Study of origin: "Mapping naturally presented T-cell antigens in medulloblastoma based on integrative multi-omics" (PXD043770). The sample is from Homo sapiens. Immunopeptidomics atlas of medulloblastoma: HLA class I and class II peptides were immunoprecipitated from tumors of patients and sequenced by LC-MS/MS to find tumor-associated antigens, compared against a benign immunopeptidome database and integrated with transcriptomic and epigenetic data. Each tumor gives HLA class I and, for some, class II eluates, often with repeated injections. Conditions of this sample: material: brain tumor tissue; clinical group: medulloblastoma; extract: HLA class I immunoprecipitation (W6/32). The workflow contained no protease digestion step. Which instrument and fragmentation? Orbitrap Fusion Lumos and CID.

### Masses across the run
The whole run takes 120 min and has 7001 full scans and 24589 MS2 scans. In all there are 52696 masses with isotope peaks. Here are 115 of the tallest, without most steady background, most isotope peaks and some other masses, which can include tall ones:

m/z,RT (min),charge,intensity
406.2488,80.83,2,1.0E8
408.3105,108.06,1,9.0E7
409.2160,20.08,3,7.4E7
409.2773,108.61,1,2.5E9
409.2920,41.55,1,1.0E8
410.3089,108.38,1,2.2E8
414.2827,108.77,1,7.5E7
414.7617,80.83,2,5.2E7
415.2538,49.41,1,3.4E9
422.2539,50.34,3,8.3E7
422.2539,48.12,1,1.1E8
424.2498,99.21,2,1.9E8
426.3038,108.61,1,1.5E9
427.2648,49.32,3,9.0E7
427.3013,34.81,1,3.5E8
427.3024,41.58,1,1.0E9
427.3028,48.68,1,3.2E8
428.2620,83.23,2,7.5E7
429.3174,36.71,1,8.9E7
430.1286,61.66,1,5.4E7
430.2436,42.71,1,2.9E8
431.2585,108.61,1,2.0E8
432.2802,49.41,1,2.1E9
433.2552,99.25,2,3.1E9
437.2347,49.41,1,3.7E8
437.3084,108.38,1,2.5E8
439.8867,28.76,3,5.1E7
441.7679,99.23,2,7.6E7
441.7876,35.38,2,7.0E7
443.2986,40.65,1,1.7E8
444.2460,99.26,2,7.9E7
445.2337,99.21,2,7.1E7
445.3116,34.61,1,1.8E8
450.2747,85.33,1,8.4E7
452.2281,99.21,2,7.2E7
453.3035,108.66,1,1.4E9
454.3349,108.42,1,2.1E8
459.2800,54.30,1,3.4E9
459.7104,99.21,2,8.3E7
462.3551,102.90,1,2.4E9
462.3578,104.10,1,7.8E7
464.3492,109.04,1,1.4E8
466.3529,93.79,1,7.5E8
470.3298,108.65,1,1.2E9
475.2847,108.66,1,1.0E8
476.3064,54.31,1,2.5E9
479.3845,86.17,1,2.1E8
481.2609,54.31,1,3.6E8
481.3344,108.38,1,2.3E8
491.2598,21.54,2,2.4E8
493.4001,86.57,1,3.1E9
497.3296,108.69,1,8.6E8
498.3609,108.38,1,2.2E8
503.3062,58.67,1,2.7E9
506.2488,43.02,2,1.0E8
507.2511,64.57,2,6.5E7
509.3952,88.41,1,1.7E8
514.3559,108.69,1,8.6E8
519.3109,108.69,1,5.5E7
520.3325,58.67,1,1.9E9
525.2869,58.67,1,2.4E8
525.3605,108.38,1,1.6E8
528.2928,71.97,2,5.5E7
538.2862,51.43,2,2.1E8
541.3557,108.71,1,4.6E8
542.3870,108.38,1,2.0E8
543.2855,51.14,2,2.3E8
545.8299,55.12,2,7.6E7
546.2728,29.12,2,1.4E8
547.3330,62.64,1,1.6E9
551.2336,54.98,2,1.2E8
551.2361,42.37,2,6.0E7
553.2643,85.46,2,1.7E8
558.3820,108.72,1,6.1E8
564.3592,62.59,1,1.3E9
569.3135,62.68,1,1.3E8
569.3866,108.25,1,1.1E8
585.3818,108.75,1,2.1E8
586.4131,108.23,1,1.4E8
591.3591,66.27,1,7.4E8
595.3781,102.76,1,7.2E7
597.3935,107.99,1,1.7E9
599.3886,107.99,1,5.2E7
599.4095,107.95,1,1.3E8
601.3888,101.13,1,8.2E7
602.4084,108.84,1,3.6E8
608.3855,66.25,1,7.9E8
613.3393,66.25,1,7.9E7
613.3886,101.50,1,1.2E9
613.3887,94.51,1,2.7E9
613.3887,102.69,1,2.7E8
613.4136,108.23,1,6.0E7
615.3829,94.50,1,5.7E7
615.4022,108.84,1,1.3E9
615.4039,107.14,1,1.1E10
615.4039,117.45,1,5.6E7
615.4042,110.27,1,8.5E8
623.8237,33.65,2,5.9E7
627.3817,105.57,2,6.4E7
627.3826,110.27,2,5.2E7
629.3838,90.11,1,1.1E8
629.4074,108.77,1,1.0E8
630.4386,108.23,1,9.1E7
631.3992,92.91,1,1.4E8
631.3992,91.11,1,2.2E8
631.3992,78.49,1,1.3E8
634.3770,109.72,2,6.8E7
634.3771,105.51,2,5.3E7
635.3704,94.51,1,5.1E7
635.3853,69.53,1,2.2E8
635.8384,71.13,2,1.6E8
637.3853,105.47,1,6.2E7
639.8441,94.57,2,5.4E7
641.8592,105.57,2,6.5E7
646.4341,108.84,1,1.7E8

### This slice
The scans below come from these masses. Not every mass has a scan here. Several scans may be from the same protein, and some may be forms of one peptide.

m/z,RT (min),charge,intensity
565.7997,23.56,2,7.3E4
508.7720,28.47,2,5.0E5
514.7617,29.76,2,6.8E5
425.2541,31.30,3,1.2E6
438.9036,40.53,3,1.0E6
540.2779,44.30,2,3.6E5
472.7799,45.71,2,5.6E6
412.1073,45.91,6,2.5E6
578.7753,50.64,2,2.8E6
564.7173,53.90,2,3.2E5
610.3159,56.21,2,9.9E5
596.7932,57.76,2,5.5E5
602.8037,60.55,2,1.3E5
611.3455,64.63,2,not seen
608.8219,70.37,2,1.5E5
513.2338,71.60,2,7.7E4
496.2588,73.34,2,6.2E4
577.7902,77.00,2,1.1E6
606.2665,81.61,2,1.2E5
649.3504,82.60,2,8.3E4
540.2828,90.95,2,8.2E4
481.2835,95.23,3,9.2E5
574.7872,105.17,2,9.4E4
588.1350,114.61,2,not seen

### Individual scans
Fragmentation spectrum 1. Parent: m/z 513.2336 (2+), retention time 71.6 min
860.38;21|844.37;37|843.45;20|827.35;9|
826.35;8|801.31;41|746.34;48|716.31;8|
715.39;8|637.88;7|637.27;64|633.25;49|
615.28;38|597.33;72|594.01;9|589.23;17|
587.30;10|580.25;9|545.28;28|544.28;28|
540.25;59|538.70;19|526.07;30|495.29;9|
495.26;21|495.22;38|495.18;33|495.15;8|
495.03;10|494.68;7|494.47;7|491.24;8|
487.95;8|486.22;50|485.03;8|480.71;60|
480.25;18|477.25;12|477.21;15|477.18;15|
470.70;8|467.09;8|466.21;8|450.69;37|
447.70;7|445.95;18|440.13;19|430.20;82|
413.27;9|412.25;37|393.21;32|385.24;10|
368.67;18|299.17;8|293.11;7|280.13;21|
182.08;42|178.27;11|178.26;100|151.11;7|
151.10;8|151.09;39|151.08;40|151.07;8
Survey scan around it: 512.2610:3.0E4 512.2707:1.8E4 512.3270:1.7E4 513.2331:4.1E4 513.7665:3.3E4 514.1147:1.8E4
Candidates, best first:
#1 GEADIM[Oxidation]INF - 0.98
Source protein: 72 kDa type IV collagenase (MMP2, P08253)
Labelled peaks: 280.13 [y2] | 393.21 [y3] | 540.25 [y4] | 486.22 [b5] | 633.25 [b6] | 746.34 [b7] | 860.38 [b8]

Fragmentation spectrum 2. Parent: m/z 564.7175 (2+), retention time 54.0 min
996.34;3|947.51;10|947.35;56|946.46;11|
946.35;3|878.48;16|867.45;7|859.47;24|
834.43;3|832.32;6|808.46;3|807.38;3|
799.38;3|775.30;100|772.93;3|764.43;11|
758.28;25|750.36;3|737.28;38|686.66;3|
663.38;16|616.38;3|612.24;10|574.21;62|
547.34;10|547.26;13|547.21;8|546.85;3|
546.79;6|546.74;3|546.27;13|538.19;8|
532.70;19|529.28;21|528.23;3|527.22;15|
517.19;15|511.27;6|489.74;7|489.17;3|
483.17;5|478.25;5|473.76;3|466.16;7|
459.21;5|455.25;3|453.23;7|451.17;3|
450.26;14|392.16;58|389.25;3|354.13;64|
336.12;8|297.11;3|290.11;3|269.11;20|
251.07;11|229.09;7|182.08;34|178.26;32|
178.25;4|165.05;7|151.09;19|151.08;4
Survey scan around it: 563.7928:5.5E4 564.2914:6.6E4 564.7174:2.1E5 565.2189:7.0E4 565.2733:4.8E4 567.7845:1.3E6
Candidates, best first:
#1 NNYYGYGDY - 0.99
Source protein: Heterogeneous nuclear ribonucleoprotein D0 (HNRNPD, Q14103)
Labelled peaks: 182.08 [y1] | 297.11 [y2] | 354.13 [y3] | 517.19 [y4] | 574.21 [y5] | 737.28 [y6] | 229.09 [b2] | 392.16 [b3] | 612.24 [b5] | 775.30 [b6] | 832.32 [b7] | 947.35 [b8] | 336.12 [y3-H2O] | 538.19 [b4-NH3] | 758.28 [b6-NH3]

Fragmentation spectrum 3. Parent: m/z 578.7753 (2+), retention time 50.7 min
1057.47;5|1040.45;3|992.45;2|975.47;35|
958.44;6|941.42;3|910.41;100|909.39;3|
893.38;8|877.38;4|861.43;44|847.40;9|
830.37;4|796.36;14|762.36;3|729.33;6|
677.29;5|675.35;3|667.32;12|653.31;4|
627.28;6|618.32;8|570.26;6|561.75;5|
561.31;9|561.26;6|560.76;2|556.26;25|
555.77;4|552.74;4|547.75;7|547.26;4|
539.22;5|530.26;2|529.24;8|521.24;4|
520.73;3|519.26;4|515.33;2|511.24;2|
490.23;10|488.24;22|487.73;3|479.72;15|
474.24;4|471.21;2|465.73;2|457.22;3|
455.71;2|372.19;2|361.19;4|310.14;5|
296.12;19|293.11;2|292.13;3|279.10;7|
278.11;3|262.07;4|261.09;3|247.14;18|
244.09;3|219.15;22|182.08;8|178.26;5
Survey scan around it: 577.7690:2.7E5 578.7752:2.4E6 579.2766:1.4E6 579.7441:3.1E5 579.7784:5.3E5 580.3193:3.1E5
Candidates, best first:
#1 VFNEKGWNY - 0.99
Source protein: Nicotinamide phosphoribosyltransferase (NAMPT, P43490)
Labelled peaks: 182.08 [y1] | 296.12 [y2] | 539.22 [y4] | 667.32 [y5] | 796.36 [y6] | 910.41 [y7] | 455.71 [y7++] | 1057.47 [y8] | 529.24 [y8++] | 247.14 [b2] | 361.19 [b3] | 490.23 [b4] | 618.32 [b5] | 675.35 [b6] | 861.43 [b7] | 975.47 [b8] | 488.24 [b8++] | 278.11 [y2-H2O] | 279.10 [y2-NH3] | 893.38 [y7-NH3] | 1040.45 [y8-NH3] | 520.73 [y8-NH3++] | 958.44 [b8-NH3] | 479.72 [b8-NH3++] | 219.15 [a2] | 570.26 [precursor-NH3++] | 244.09 [int(NE)] | 372.19 [int(NEK)] | 519.26 [int(FNEK)]

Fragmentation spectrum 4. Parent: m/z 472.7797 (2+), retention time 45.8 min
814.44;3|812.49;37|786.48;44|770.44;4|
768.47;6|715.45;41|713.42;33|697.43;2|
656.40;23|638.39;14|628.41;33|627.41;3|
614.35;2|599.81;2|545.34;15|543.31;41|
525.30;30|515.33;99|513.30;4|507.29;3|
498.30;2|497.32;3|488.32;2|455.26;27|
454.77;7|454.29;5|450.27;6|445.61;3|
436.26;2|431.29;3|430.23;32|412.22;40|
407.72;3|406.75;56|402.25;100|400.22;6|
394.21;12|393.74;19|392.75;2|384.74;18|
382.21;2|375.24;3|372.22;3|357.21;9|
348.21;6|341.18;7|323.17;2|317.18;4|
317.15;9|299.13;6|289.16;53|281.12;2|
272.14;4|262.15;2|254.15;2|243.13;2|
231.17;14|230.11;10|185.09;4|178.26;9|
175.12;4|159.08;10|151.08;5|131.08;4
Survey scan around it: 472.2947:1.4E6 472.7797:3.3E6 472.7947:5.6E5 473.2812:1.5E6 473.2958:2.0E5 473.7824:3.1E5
Candidates, best first:
#1 SAASLLLNR - 0.99
Source protein: Sorting nexin-14 (SNX14, Q9Y5W7)
Labelled peaks: 175.12 [y1] | 289.16 [y2] | 402.25 [y3] | 515.33 [y4] | 628.41 [y5] | 715.45 [y6] | 786.48 [y7] | 393.74 [y7++] | 159.08 [b2] | 230.11 [b3] | 317.15 [b4] | 430.23 [b5] | 543.31 [b6] | 656.40 [b7] | 770.44 [b8] | 272.14 [y2-NH3] | 497.32 [y4-H2O] | 498.30 [y4-NH3] | 697.43 [y6-H2O] | 768.47 [y7-H2O] | 384.74 [y7-H2O++] | 299.13 [b4-H2O] | 412.22 [b5-H2O] | 525.30 [b6-H2O] | 638.39 [b7-H2O] | 131.08 [a2]

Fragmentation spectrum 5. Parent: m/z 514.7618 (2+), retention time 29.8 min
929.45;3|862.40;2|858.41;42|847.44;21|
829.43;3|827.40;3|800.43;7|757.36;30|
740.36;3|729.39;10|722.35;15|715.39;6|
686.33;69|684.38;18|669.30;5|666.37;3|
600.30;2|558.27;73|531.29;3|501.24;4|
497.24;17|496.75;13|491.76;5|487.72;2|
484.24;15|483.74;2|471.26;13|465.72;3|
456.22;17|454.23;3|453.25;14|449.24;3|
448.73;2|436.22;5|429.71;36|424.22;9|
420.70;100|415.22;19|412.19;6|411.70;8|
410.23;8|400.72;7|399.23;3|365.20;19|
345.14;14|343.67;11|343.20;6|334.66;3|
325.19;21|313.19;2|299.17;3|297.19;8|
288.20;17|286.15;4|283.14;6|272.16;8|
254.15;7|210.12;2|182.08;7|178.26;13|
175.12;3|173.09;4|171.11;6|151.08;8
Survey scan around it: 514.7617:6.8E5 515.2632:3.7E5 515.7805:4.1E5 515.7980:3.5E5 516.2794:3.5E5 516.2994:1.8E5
Candidates, best first:
#1 VATAQGRYY - 0.99
Source protein: Lysosomal alpha-mannosidase (MAN2B1, O00754)
Labelled peaks: 182.08 [y1] | 345.14 [y2] | 501.24 [y3] | 558.27 [y4] | 686.33 [y5] | 343.67 [y5++] | 757.36 [y6] | 858.41 [y7] | 429.71 [y7++] | 929.45 [y8] | 171.11 [b2] | 272.16 [b3] | 343.20 [b4] | 471.26 [b5] | 684.38 [b7] | 847.44 [b8] | 424.22 [b8++] | 669.30 [y5-NH3] | 420.70 [y7-H2O++] | 456.22 [y8-H2O++] | 254.15 [b3-H2O] | 325.19 [b4-H2O] | 453.25 [b5-H2O] | 454.23 [b5-NH3] | 666.37 [b7-H2O] | 829.43 [b8-H2O] | 415.22 [b8-H2O++] | 173.09 [int(AT)]

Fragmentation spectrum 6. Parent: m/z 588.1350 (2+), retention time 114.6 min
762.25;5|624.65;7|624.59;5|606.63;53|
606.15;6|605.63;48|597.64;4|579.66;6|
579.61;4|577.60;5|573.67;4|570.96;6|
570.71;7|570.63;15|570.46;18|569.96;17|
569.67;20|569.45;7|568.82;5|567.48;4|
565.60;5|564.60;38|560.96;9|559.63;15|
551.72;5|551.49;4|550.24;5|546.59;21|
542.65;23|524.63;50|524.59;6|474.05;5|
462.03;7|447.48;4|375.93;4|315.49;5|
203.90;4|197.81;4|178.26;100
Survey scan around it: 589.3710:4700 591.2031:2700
Candidates, best first: not identified

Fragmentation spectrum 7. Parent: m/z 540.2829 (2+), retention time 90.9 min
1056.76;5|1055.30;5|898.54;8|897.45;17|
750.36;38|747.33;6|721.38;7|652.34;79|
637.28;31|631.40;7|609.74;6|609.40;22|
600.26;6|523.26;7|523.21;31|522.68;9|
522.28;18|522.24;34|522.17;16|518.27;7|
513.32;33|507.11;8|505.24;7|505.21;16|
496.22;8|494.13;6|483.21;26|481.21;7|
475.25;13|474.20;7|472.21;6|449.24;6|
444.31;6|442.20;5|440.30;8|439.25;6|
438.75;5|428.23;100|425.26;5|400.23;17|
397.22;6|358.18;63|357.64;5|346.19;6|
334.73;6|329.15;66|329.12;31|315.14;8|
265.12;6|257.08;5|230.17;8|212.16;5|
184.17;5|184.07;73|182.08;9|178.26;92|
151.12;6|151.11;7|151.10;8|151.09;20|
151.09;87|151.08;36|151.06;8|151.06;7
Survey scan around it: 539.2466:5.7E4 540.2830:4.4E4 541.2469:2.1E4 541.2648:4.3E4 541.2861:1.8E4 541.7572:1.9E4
Candidates, best first:
#1 GWAIIPLM[Oxidation]Y - 0.98
Source protein: Phospholipid-transporting ATPase ABCA3 (ABCA3, Q99758)
Labelled peaks: 182.08 [y1] | 329.12 [y2] | 442.20 [y3] | 652.34 [y5] | 315.14 [b3] | 428.23 [b4] | 265.12 [y2-CH4SO] | 475.25 [y4-CH4SO] | 400.23 [a4]

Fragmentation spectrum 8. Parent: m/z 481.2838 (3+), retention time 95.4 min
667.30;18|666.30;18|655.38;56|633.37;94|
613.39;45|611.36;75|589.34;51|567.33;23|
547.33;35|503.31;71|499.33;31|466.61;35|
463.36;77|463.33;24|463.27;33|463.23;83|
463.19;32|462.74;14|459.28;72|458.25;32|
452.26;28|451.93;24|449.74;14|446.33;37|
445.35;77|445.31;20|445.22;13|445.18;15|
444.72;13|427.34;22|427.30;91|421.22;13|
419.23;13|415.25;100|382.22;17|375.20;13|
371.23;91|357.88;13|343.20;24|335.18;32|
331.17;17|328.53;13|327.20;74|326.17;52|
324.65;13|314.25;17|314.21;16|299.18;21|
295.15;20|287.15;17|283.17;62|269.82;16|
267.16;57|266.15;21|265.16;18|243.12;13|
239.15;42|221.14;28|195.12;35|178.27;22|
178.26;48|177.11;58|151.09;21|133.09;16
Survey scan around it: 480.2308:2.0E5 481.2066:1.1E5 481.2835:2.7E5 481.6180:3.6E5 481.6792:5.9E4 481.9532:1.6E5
Candidates, best first: none found

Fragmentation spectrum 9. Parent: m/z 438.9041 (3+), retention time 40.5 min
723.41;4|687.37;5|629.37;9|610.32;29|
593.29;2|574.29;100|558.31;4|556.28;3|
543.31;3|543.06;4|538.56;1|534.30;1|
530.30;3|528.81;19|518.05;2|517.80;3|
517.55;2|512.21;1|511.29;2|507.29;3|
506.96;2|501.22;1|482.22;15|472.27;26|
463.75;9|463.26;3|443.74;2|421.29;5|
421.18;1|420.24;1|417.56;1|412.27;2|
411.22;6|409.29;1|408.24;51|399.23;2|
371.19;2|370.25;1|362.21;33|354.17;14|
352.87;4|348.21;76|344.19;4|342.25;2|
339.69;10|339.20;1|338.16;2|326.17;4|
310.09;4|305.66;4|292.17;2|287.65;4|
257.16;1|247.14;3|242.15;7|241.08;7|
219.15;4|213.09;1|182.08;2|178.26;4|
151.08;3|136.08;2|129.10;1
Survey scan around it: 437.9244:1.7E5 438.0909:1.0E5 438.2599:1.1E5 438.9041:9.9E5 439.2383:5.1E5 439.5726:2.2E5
Candidates, best first:
#1 EELQKIYKTY - 0.99
Source protein: Sorting nexin-14 (SNX14, Q9Y5W7)
Labelled peaks: 182.08 [y1] | 411.22 [y3] | 574.29 [y4] | 287.65 [y4++] | 687.37 [y5] | 344.19 [y5++] | 408.24 [y6++] | 472.27 [y7++] | 528.81 [y8++] | 352.87 [y8+++] | 556.28 [y4-H2O] | 399.23 [y6-H2O++] | 463.26 [y7-H2O++] | 463.75 [y7-NH3++] | 241.08 [b2-H2O] | 354.17 [b3-H2O] | 482.22 [b4-H2O] | 610.32 [b5-H2O] | 305.66 [b5-H2O++] | 723.41 [b6-H2O] | 362.21 [b6-H2O++] | 443.74 [b7-H2O++] | 558.31 [b9-H2O++] | 242.15 [int(LQ)] | 257.16 [int(QK)] | 292.17 [int(YK)] | 370.25 [int(LQK)] | 371.19 [int(ELQ)] | 136.08 [Imm-Y]

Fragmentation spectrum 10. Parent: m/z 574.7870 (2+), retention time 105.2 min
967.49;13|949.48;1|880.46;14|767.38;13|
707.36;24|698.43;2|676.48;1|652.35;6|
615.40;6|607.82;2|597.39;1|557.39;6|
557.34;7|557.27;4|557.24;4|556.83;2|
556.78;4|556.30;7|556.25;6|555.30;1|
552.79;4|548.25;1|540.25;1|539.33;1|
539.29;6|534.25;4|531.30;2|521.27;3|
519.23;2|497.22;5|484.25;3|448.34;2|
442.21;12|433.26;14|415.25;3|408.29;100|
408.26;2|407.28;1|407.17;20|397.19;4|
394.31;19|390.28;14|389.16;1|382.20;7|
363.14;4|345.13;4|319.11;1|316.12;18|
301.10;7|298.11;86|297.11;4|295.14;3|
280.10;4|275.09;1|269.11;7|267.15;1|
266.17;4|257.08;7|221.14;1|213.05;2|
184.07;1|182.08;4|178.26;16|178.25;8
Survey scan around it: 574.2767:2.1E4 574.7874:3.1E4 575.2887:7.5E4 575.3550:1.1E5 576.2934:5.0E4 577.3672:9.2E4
Candidates, best first:
#1 FFFPLDLSY - 0.99
Source protein: Integrin alpha-M (ITGAM, P11215)
Labelled peaks: 182.08 [y1] | 269.11 [y2] | 382.20 [y3] | 497.22 [y4] | 707.36 [y6] | 295.14 [b2] | 442.21 [b3] | 652.35 [b5] | 767.38 [b6] | 880.46 [b7] | 967.49 [b8] | 949.48 [b8-H2O] | 267.15 [a2]

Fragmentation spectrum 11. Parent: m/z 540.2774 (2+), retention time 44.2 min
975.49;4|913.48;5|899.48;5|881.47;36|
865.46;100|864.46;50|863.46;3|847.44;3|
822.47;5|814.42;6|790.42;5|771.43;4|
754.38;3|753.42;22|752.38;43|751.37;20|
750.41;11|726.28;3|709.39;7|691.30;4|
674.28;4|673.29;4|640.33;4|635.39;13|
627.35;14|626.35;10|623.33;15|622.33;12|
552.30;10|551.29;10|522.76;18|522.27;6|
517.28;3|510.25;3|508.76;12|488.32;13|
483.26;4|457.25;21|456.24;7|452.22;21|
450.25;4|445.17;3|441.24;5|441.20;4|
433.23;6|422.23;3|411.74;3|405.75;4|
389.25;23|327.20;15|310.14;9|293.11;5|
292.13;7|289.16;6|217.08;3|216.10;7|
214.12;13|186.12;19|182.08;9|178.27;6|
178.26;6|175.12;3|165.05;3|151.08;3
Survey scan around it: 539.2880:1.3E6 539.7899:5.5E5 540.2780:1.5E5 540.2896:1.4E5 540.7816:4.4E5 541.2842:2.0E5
Candidates, best first:
#1 NTNDFVTLR - 0.99
Source protein: Sortilin-related receptor (SORL1, Q92673)
Labelled peaks: 175.12 [y1] | 389.25 [y3] | 488.32 [y4] | 635.39 [y5] | 750.41 [y6] | 864.46 [y7] | 483.26 [y8++] | 216.10 [b2] | 445.17 [b4] | 691.30 [b6] | 847.44 [y7-NH3] | 673.29 [b6-H2O] | 674.28 [b6-NH3]
Probably mixed in: NVIEAVYNR, 2+, precursor 539.29. Ions: 214.12 [b2] | 289.16 [y2] | 327.20 [b3] | 452.22 [y3] | 456.24 [b4] | 551.29 [y4] | 622.33 [y5] | 626.35 [b6] | 751.37 [y6]

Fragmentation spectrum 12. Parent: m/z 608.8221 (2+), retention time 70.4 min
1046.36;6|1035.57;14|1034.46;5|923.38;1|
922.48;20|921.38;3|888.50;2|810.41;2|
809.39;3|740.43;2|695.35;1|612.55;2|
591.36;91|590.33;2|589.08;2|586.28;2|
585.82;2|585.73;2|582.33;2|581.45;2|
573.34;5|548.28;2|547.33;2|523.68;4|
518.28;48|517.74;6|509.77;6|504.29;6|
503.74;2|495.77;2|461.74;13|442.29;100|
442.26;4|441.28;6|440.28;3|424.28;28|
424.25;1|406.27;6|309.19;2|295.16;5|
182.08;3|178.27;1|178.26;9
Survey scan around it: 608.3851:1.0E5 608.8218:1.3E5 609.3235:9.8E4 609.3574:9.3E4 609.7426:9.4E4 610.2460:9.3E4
Candidates, best first:
#1 RYVEFNLLY - 0.99
Source protein: Oxygen-dependent coproporphyrinogen-III oxidase, mitochondrial (CPOX, P36551)
Labelled peaks: 182.08 [y1] | 295.16 [y2] | 548.28 [b4] | 695.35 [b5] | 809.39 [b6] | 922.48 [b7] | 461.74 [b7++] | 1035.57 [b8] | 518.28 [b8++] | 509.77 [b8-NH3++]

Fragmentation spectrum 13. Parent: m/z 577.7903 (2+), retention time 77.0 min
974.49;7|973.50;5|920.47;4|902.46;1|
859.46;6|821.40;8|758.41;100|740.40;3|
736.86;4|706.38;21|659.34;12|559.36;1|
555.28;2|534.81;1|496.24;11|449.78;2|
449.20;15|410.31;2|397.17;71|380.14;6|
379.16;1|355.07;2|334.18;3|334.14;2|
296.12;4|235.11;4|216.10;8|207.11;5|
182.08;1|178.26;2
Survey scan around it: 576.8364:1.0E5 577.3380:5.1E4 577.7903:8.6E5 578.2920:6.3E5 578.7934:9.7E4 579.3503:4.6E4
Candidates, best first:
#1 SFVDPLVTNY - 0.99
Source protein: tRNA dimethylallyltransferase (TRIT1, Q9H3H1)
Labelled peaks: 182.08 [y1] | 296.12 [y2] | 397.17 [y3] | 496.24 [y4] | 706.38 [y6] | 821.40 [y7] | 920.47 [y8] | 235.11 [b2] | 334.18 [b3] | 449.20 [b4] | 659.34 [b6] | 758.41 [b7] | 859.46 [b8] | 973.50 [b9] | 379.16 [y3-H2O] | 380.14 [y3-NH3] | 902.46 [y8-H2O] | 740.40 [b7-H2O] | 207.11 [a2] | 216.10 [int(TN)]

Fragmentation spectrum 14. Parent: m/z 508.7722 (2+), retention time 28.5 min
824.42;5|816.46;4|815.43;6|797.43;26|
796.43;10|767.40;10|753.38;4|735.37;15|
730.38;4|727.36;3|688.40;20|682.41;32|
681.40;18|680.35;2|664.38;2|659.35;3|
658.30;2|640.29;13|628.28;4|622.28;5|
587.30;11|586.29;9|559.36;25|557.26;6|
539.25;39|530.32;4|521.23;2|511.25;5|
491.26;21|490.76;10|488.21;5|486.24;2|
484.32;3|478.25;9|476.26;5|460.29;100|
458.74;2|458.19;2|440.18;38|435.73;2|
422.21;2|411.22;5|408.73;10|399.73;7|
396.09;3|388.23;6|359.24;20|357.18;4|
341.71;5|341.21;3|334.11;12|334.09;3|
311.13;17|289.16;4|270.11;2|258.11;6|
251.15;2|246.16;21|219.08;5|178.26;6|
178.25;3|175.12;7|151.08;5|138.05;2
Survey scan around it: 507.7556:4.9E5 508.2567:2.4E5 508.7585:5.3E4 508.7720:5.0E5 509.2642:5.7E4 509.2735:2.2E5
Candidates, best first:
#1 EAQEVTIAR - 0.99
Source protein: BRO1 domain-containing protein BROX (BROX, Q5VW32)
Labelled peaks: 175.12 [y1] | 246.16 [y2] | 359.24 [y3] | 460.29 [y4] | 559.36 [y5] | 688.40 [y6] | 816.46 [y7] | 408.73 [y7++] | 458.19 [b4] | 557.26 [b5] | 658.30 [b6] | 399.73 [y7-H2O++] | 311.13 [b3-H2O] | 440.18 [b4-H2O] | 539.25 [b5-H2O] | 640.29 [b6-H2O] | 753.38 [b7-H2O] | 824.42 [b8-H2O] | 258.11 [int(QE)] | 357.18 [int(QEV)]
Probably mixed in: AM[Oxidation]DPPVVNR, 2+, precursor 507.76. Ions: 219.08 [b2] | 289.16 [y2] | 334.11 [b3] | 388.23 [y3] | 681.40 [y6] | 796.43 [y7]

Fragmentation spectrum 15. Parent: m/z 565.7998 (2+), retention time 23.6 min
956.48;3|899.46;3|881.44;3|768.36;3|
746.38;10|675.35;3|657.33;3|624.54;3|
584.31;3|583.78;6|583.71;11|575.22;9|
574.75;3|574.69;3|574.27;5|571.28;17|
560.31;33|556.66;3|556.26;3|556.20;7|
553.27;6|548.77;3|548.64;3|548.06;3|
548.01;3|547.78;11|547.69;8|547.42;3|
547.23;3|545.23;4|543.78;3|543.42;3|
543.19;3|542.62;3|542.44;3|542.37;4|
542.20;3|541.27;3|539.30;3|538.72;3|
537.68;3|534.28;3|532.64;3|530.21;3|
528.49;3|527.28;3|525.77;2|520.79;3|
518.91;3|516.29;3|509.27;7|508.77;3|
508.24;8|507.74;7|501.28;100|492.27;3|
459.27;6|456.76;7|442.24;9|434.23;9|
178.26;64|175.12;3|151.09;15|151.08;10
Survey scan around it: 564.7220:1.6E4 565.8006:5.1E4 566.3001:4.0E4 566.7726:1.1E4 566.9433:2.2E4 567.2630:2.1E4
Candidates, best first:
#1 EVRADTGGLGR - 0.99
Source protein: Retinoblastoma-like protein 2 (RBL2, Q08999)
Labelled peaks: 175.12 [y1] | 459.27 [y5] | 560.31 [y6] | 675.35 [y7] | 746.38 [y8] | 501.28 [y10++] | 571.28 [b5] | 899.46 [b9] | 956.48 [b10] | 442.24 [y5-NH3] | 657.33 [y7-H2O] | 492.27 [y10-H2O++] | 553.27 [b5-H2O] | 768.36 [b8-H2O] | 881.44 [b9-H2O]

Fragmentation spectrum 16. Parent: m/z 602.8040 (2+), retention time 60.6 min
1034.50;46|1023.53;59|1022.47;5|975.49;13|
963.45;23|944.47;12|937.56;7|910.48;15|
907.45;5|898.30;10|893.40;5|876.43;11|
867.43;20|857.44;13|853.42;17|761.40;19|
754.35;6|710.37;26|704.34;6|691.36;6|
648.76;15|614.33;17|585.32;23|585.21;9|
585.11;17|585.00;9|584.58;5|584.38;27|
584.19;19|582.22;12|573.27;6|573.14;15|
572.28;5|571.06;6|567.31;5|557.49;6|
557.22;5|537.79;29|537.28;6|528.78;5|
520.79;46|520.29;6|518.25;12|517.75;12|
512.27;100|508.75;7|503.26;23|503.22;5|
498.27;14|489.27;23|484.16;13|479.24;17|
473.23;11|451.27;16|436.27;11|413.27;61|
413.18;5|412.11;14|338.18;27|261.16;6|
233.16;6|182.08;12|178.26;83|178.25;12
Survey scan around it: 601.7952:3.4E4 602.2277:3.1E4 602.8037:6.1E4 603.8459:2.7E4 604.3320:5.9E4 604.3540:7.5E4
Candidates, best first:
#1 AVASDFYLRY - 0.99
Source protein: Protein mago nashi homolog 2 (MAGOHB, Q96A72)
Labelled peaks: 182.08 [y1] | 338.18 [y2] | 451.27 [y3] | 614.33 [y4] | 761.40 [y5] | 876.43 [y6] | 963.45 [y7] | 1034.50 [y8] | 517.75 [y8++] | 754.35 [b7] | 867.43 [b8] | 1023.53 [b9] | 512.27 [b9++] | 473.23 [y7-H2O++] | 508.75 [y8-H2O++] | 573.27 [b6-H2O] | 503.26 [b9-H2O++] | 518.25 [y8++ M+1]

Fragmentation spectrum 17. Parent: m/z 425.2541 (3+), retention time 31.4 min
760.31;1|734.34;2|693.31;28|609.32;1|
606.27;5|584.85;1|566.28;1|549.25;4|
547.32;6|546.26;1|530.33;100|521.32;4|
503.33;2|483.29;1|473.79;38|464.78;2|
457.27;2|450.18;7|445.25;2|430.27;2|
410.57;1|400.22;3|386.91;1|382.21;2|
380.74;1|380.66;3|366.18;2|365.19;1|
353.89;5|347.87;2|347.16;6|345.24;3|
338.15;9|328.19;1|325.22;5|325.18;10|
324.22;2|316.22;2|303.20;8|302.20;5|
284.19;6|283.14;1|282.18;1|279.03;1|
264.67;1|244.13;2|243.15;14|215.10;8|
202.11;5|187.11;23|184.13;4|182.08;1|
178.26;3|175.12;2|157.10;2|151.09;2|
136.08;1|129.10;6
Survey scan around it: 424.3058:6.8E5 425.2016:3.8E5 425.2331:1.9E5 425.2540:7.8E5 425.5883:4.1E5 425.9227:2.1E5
Candidates, best first:
#1 DVISVEKTVKR - 0.99
Source protein: Integrin-linked kinase-associated serine/threonine phosphatase 2C (ILKAP, Q9H0C8)
Labelled peaks: 175.12 [y1] | 503.33 [y4] | 316.22 [y5++] | 380.74 [y6++] | 430.27 [y7++] | 473.79 [y8++] | 530.33 [y9++] | 353.89 [y9+++] | 386.91 [y10+++] | 215.10 [b2] | 328.19 [b3] | 464.78 [y8-H2O++] | 521.32 [y9-H2O++] | 187.11 [a2]

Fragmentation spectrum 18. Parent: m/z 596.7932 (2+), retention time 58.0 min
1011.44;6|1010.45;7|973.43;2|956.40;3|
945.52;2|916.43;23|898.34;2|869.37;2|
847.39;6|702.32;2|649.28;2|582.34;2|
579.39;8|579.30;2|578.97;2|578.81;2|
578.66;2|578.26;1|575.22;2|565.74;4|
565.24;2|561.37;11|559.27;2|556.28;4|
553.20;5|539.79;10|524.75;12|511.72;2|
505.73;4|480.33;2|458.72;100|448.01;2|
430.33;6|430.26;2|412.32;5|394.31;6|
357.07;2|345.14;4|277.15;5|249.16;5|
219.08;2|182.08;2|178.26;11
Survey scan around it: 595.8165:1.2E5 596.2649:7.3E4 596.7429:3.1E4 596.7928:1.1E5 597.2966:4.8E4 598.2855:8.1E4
Candidates, best first: not identified

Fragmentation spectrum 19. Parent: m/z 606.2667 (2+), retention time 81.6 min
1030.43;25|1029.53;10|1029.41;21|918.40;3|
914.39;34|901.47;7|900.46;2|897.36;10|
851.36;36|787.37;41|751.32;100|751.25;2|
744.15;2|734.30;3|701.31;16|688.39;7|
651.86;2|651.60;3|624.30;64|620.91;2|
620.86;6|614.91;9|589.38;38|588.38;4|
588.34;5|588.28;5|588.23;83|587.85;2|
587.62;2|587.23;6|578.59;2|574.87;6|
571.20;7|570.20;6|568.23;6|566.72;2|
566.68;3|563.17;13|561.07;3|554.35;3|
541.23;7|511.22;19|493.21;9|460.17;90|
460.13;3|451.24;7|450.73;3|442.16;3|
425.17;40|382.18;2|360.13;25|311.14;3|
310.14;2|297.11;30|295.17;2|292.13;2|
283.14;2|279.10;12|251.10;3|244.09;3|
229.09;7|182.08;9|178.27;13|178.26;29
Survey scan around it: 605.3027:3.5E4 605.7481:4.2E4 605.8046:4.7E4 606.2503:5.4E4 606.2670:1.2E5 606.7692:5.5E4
Candidates, best first:
#1 SFFEIYNEY - 0.99
Source protein: Kinesin-like protein KIF20B (KIF20B, Q96Q89)
Labelled peaks: 182.08 [y1] | 425.17 [y3] | 588.23 [y4] | 701.31 [y5] | 382.18 [b3] | 511.22 [b4] | 624.30 [b5] | 787.37 [b6] | 571.20 [y4-NH3] | 493.21 [b4-H2O]
Probably mixed in: NNMPFFYDY, 2+, precursor 605.75. Ions: 229.09 [b2] | 297.11 [y2] | 360.13 [b3] | 460.17 [y3] | 751.32 [b6] | 851.36 [y6] | 914.39 [b7] | 1029.41 [b8]

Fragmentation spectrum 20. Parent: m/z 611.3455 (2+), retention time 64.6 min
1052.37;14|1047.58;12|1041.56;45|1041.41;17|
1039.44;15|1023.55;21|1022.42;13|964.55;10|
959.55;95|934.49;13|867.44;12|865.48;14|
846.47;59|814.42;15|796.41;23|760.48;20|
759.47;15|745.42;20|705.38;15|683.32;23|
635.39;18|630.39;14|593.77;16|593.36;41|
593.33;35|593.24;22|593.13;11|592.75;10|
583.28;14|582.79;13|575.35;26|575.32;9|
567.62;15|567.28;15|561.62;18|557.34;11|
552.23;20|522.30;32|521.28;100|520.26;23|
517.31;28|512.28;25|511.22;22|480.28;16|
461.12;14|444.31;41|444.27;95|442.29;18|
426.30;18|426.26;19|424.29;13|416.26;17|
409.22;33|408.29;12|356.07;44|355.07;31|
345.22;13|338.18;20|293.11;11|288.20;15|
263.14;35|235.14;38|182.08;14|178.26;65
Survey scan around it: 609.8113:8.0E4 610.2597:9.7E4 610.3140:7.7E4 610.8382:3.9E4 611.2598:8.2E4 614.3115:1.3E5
Candidates, best first:
#1 YVITDLTQLR - 0.99
Source protein: Interleukin-1 receptor-associated kinase-like 2 (IRAK2, O43187)
Labelled peaks: 288.20 [y2] | 416.26 [y3] | 517.31 [y4] | 630.39 [y5] | 745.42 [y6] | 846.47 [y7] | 959.55 [y8] | 480.28 [y8++] | 263.14 [b2] | 705.38 [b6] | 934.49 [b8] | 1047.58 [b9] | 235.14 [a2]
Probably mixed in: EEVTELLARY, 2+, precursor 611.82. Ions: 182.08 [y1] | 338.18 [y2] | 409.22 [y3] | 522.30 [y4] | 635.39 [y5] | 814.42 [b7] | 865.48 [y7] | 1041.56 [b9]

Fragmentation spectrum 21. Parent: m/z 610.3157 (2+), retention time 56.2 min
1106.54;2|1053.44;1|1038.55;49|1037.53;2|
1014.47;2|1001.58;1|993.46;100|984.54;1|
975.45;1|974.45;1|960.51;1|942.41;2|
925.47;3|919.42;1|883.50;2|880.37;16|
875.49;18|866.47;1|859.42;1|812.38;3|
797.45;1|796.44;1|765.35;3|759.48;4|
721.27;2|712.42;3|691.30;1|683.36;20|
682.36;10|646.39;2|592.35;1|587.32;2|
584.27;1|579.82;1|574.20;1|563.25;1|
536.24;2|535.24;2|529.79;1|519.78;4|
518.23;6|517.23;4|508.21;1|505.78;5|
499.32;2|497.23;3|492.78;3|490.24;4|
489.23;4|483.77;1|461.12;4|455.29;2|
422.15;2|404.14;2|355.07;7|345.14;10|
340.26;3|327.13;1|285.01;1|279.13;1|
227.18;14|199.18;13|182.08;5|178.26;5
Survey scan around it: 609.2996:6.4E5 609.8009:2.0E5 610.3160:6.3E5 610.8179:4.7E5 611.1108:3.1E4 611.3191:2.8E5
Candidates, best first:
#1 IIIDKEYYY - 0.99
Source protein: COP9 signalosome complex subunit 6 (COPS6, Q7L5N1)
Labelled peaks: 182.08 [y1] | 345.14 [y2] | 508.21 [y3] | 765.35 [y5] | 880.37 [y6] | 993.46 [y7] | 497.23 [y7++] | 1106.54 [y8] | 227.18 [b2] | 340.26 [b3] | 455.29 [b4] | 712.42 [b6] | 875.49 [b7] | 1038.55 [b8] | 519.78 [b8++] | 327.13 [y2-H2O] | 975.45 [y7-H2O] | 199.18 [a2] | 584.27 [int(KEYY)]

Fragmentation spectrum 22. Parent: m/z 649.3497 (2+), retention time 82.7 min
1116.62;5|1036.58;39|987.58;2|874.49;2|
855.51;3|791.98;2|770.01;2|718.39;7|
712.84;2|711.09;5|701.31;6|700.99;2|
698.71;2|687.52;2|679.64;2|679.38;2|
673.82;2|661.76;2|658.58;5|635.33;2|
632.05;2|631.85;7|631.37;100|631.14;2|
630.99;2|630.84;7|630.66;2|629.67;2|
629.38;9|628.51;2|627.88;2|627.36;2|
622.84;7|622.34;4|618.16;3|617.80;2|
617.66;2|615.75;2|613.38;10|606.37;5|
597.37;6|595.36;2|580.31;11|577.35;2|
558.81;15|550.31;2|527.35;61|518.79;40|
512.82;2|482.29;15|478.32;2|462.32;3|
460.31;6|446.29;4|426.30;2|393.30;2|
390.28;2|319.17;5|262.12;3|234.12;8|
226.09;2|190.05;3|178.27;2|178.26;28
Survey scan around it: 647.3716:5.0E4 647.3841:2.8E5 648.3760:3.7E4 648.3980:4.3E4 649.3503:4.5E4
Candidates, best first:
#1 NFPFLVRLEY - 0.99
Source protein: cAMP-dependent protein kinase catalytic subunit beta (PRKACB, P22694)
Labelled peaks: 580.31 [y4] | 679.38 [y5] | 1036.58 [y8] | 518.79 [y8++] | 262.12 [b2] | 718.39 [b6] | 874.49 [b7] | 987.58 [b8] | 1116.62 [b9] | 558.81 [b9++] | 234.12 [a2]

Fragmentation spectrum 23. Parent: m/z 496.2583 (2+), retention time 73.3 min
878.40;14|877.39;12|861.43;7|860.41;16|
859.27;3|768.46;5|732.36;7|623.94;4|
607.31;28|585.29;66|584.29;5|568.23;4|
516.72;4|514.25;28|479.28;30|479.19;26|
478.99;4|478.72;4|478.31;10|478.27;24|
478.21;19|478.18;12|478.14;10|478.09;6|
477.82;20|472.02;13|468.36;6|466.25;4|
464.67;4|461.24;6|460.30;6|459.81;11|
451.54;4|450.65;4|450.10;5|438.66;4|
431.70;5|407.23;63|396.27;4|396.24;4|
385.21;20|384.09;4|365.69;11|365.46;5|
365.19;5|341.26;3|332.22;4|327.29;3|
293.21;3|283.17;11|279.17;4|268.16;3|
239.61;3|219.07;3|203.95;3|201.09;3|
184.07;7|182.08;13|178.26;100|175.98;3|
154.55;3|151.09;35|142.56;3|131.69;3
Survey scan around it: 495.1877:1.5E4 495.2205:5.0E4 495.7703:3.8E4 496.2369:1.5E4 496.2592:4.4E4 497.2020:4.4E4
Candidates, best first:
#1 AEAIEAFQL - 0.99
Source protein: E3 ubiquitin-protein ligase UHRF2 (UHRF2, Q96PU4)
Labelled peaks: 407.23 [y3] | 478.27 [y4] | 607.31 [y5] | 201.09 [b2] | 385.21 [b4] | 514.25 [b5] | 585.29 [b6] | 732.36 [b7] | 860.41 [b8] | 461.24 [y4-NH3]

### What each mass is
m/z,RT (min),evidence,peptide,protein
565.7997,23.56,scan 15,EVRADTGGLGR,RBL2
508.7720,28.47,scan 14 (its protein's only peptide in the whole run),EAQEVTIAR,BROX (rests on one peptide)
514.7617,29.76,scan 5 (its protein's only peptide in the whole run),VATAQGRYY,MAN2B1 (rests on one peptide)
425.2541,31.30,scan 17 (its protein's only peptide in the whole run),DVISVEKTVKR,ILKAP (rests on one peptide)
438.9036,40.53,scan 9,EELQKIYKTY,SNX14
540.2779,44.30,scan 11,NTNDFVTLR,SORL1
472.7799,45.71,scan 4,SAASLLLNR,SNX14
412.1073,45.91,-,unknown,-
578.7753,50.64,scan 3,VFNEKGWNY,NAMPT
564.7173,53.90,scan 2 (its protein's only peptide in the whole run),NNYYGYGDY,HNRNPD (rests on one peptide)
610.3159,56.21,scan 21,IIIDKEYYY,COPS6
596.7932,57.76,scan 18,unknown,-
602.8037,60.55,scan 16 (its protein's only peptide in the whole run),AVASDFYLRY,MAGOHB (rests on one peptide)
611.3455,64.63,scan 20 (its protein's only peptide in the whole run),YVITDLTQLR,IRAK2 (rests on one peptide)
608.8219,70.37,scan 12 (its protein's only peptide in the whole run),RYVEFNLLY,CPOX (rests on one peptide)
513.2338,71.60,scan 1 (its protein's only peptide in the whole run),GEADIM[Oxidation]INF,MMP2 (rests on one peptide)
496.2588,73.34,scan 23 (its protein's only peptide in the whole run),AEAIEAFQL,UHRF2 (rests on one peptide)
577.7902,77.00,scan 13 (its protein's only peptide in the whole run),SFVDPLVTNY,TRIT1 (rests on one peptide)
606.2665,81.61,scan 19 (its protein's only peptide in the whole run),SFFEIYNEY,KIF20B (rests on one peptide)
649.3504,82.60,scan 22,NFPFLVRLEY,PRKACB
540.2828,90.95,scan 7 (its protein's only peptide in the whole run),GWAIIPLM[Oxidation]Y,ABCA3 (rests on one peptide)
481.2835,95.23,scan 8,unknown,-
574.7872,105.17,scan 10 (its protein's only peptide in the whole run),FFFPLDLSY,ITGAM (rests on one peptide)
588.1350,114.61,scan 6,unknown,-

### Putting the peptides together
- Scans 4 and 9: 2 peptides of Sorting nexin-14 (SNX14, Q9Y5W7). These scans cover residues 39-47 and 391-400 of its 946 residues.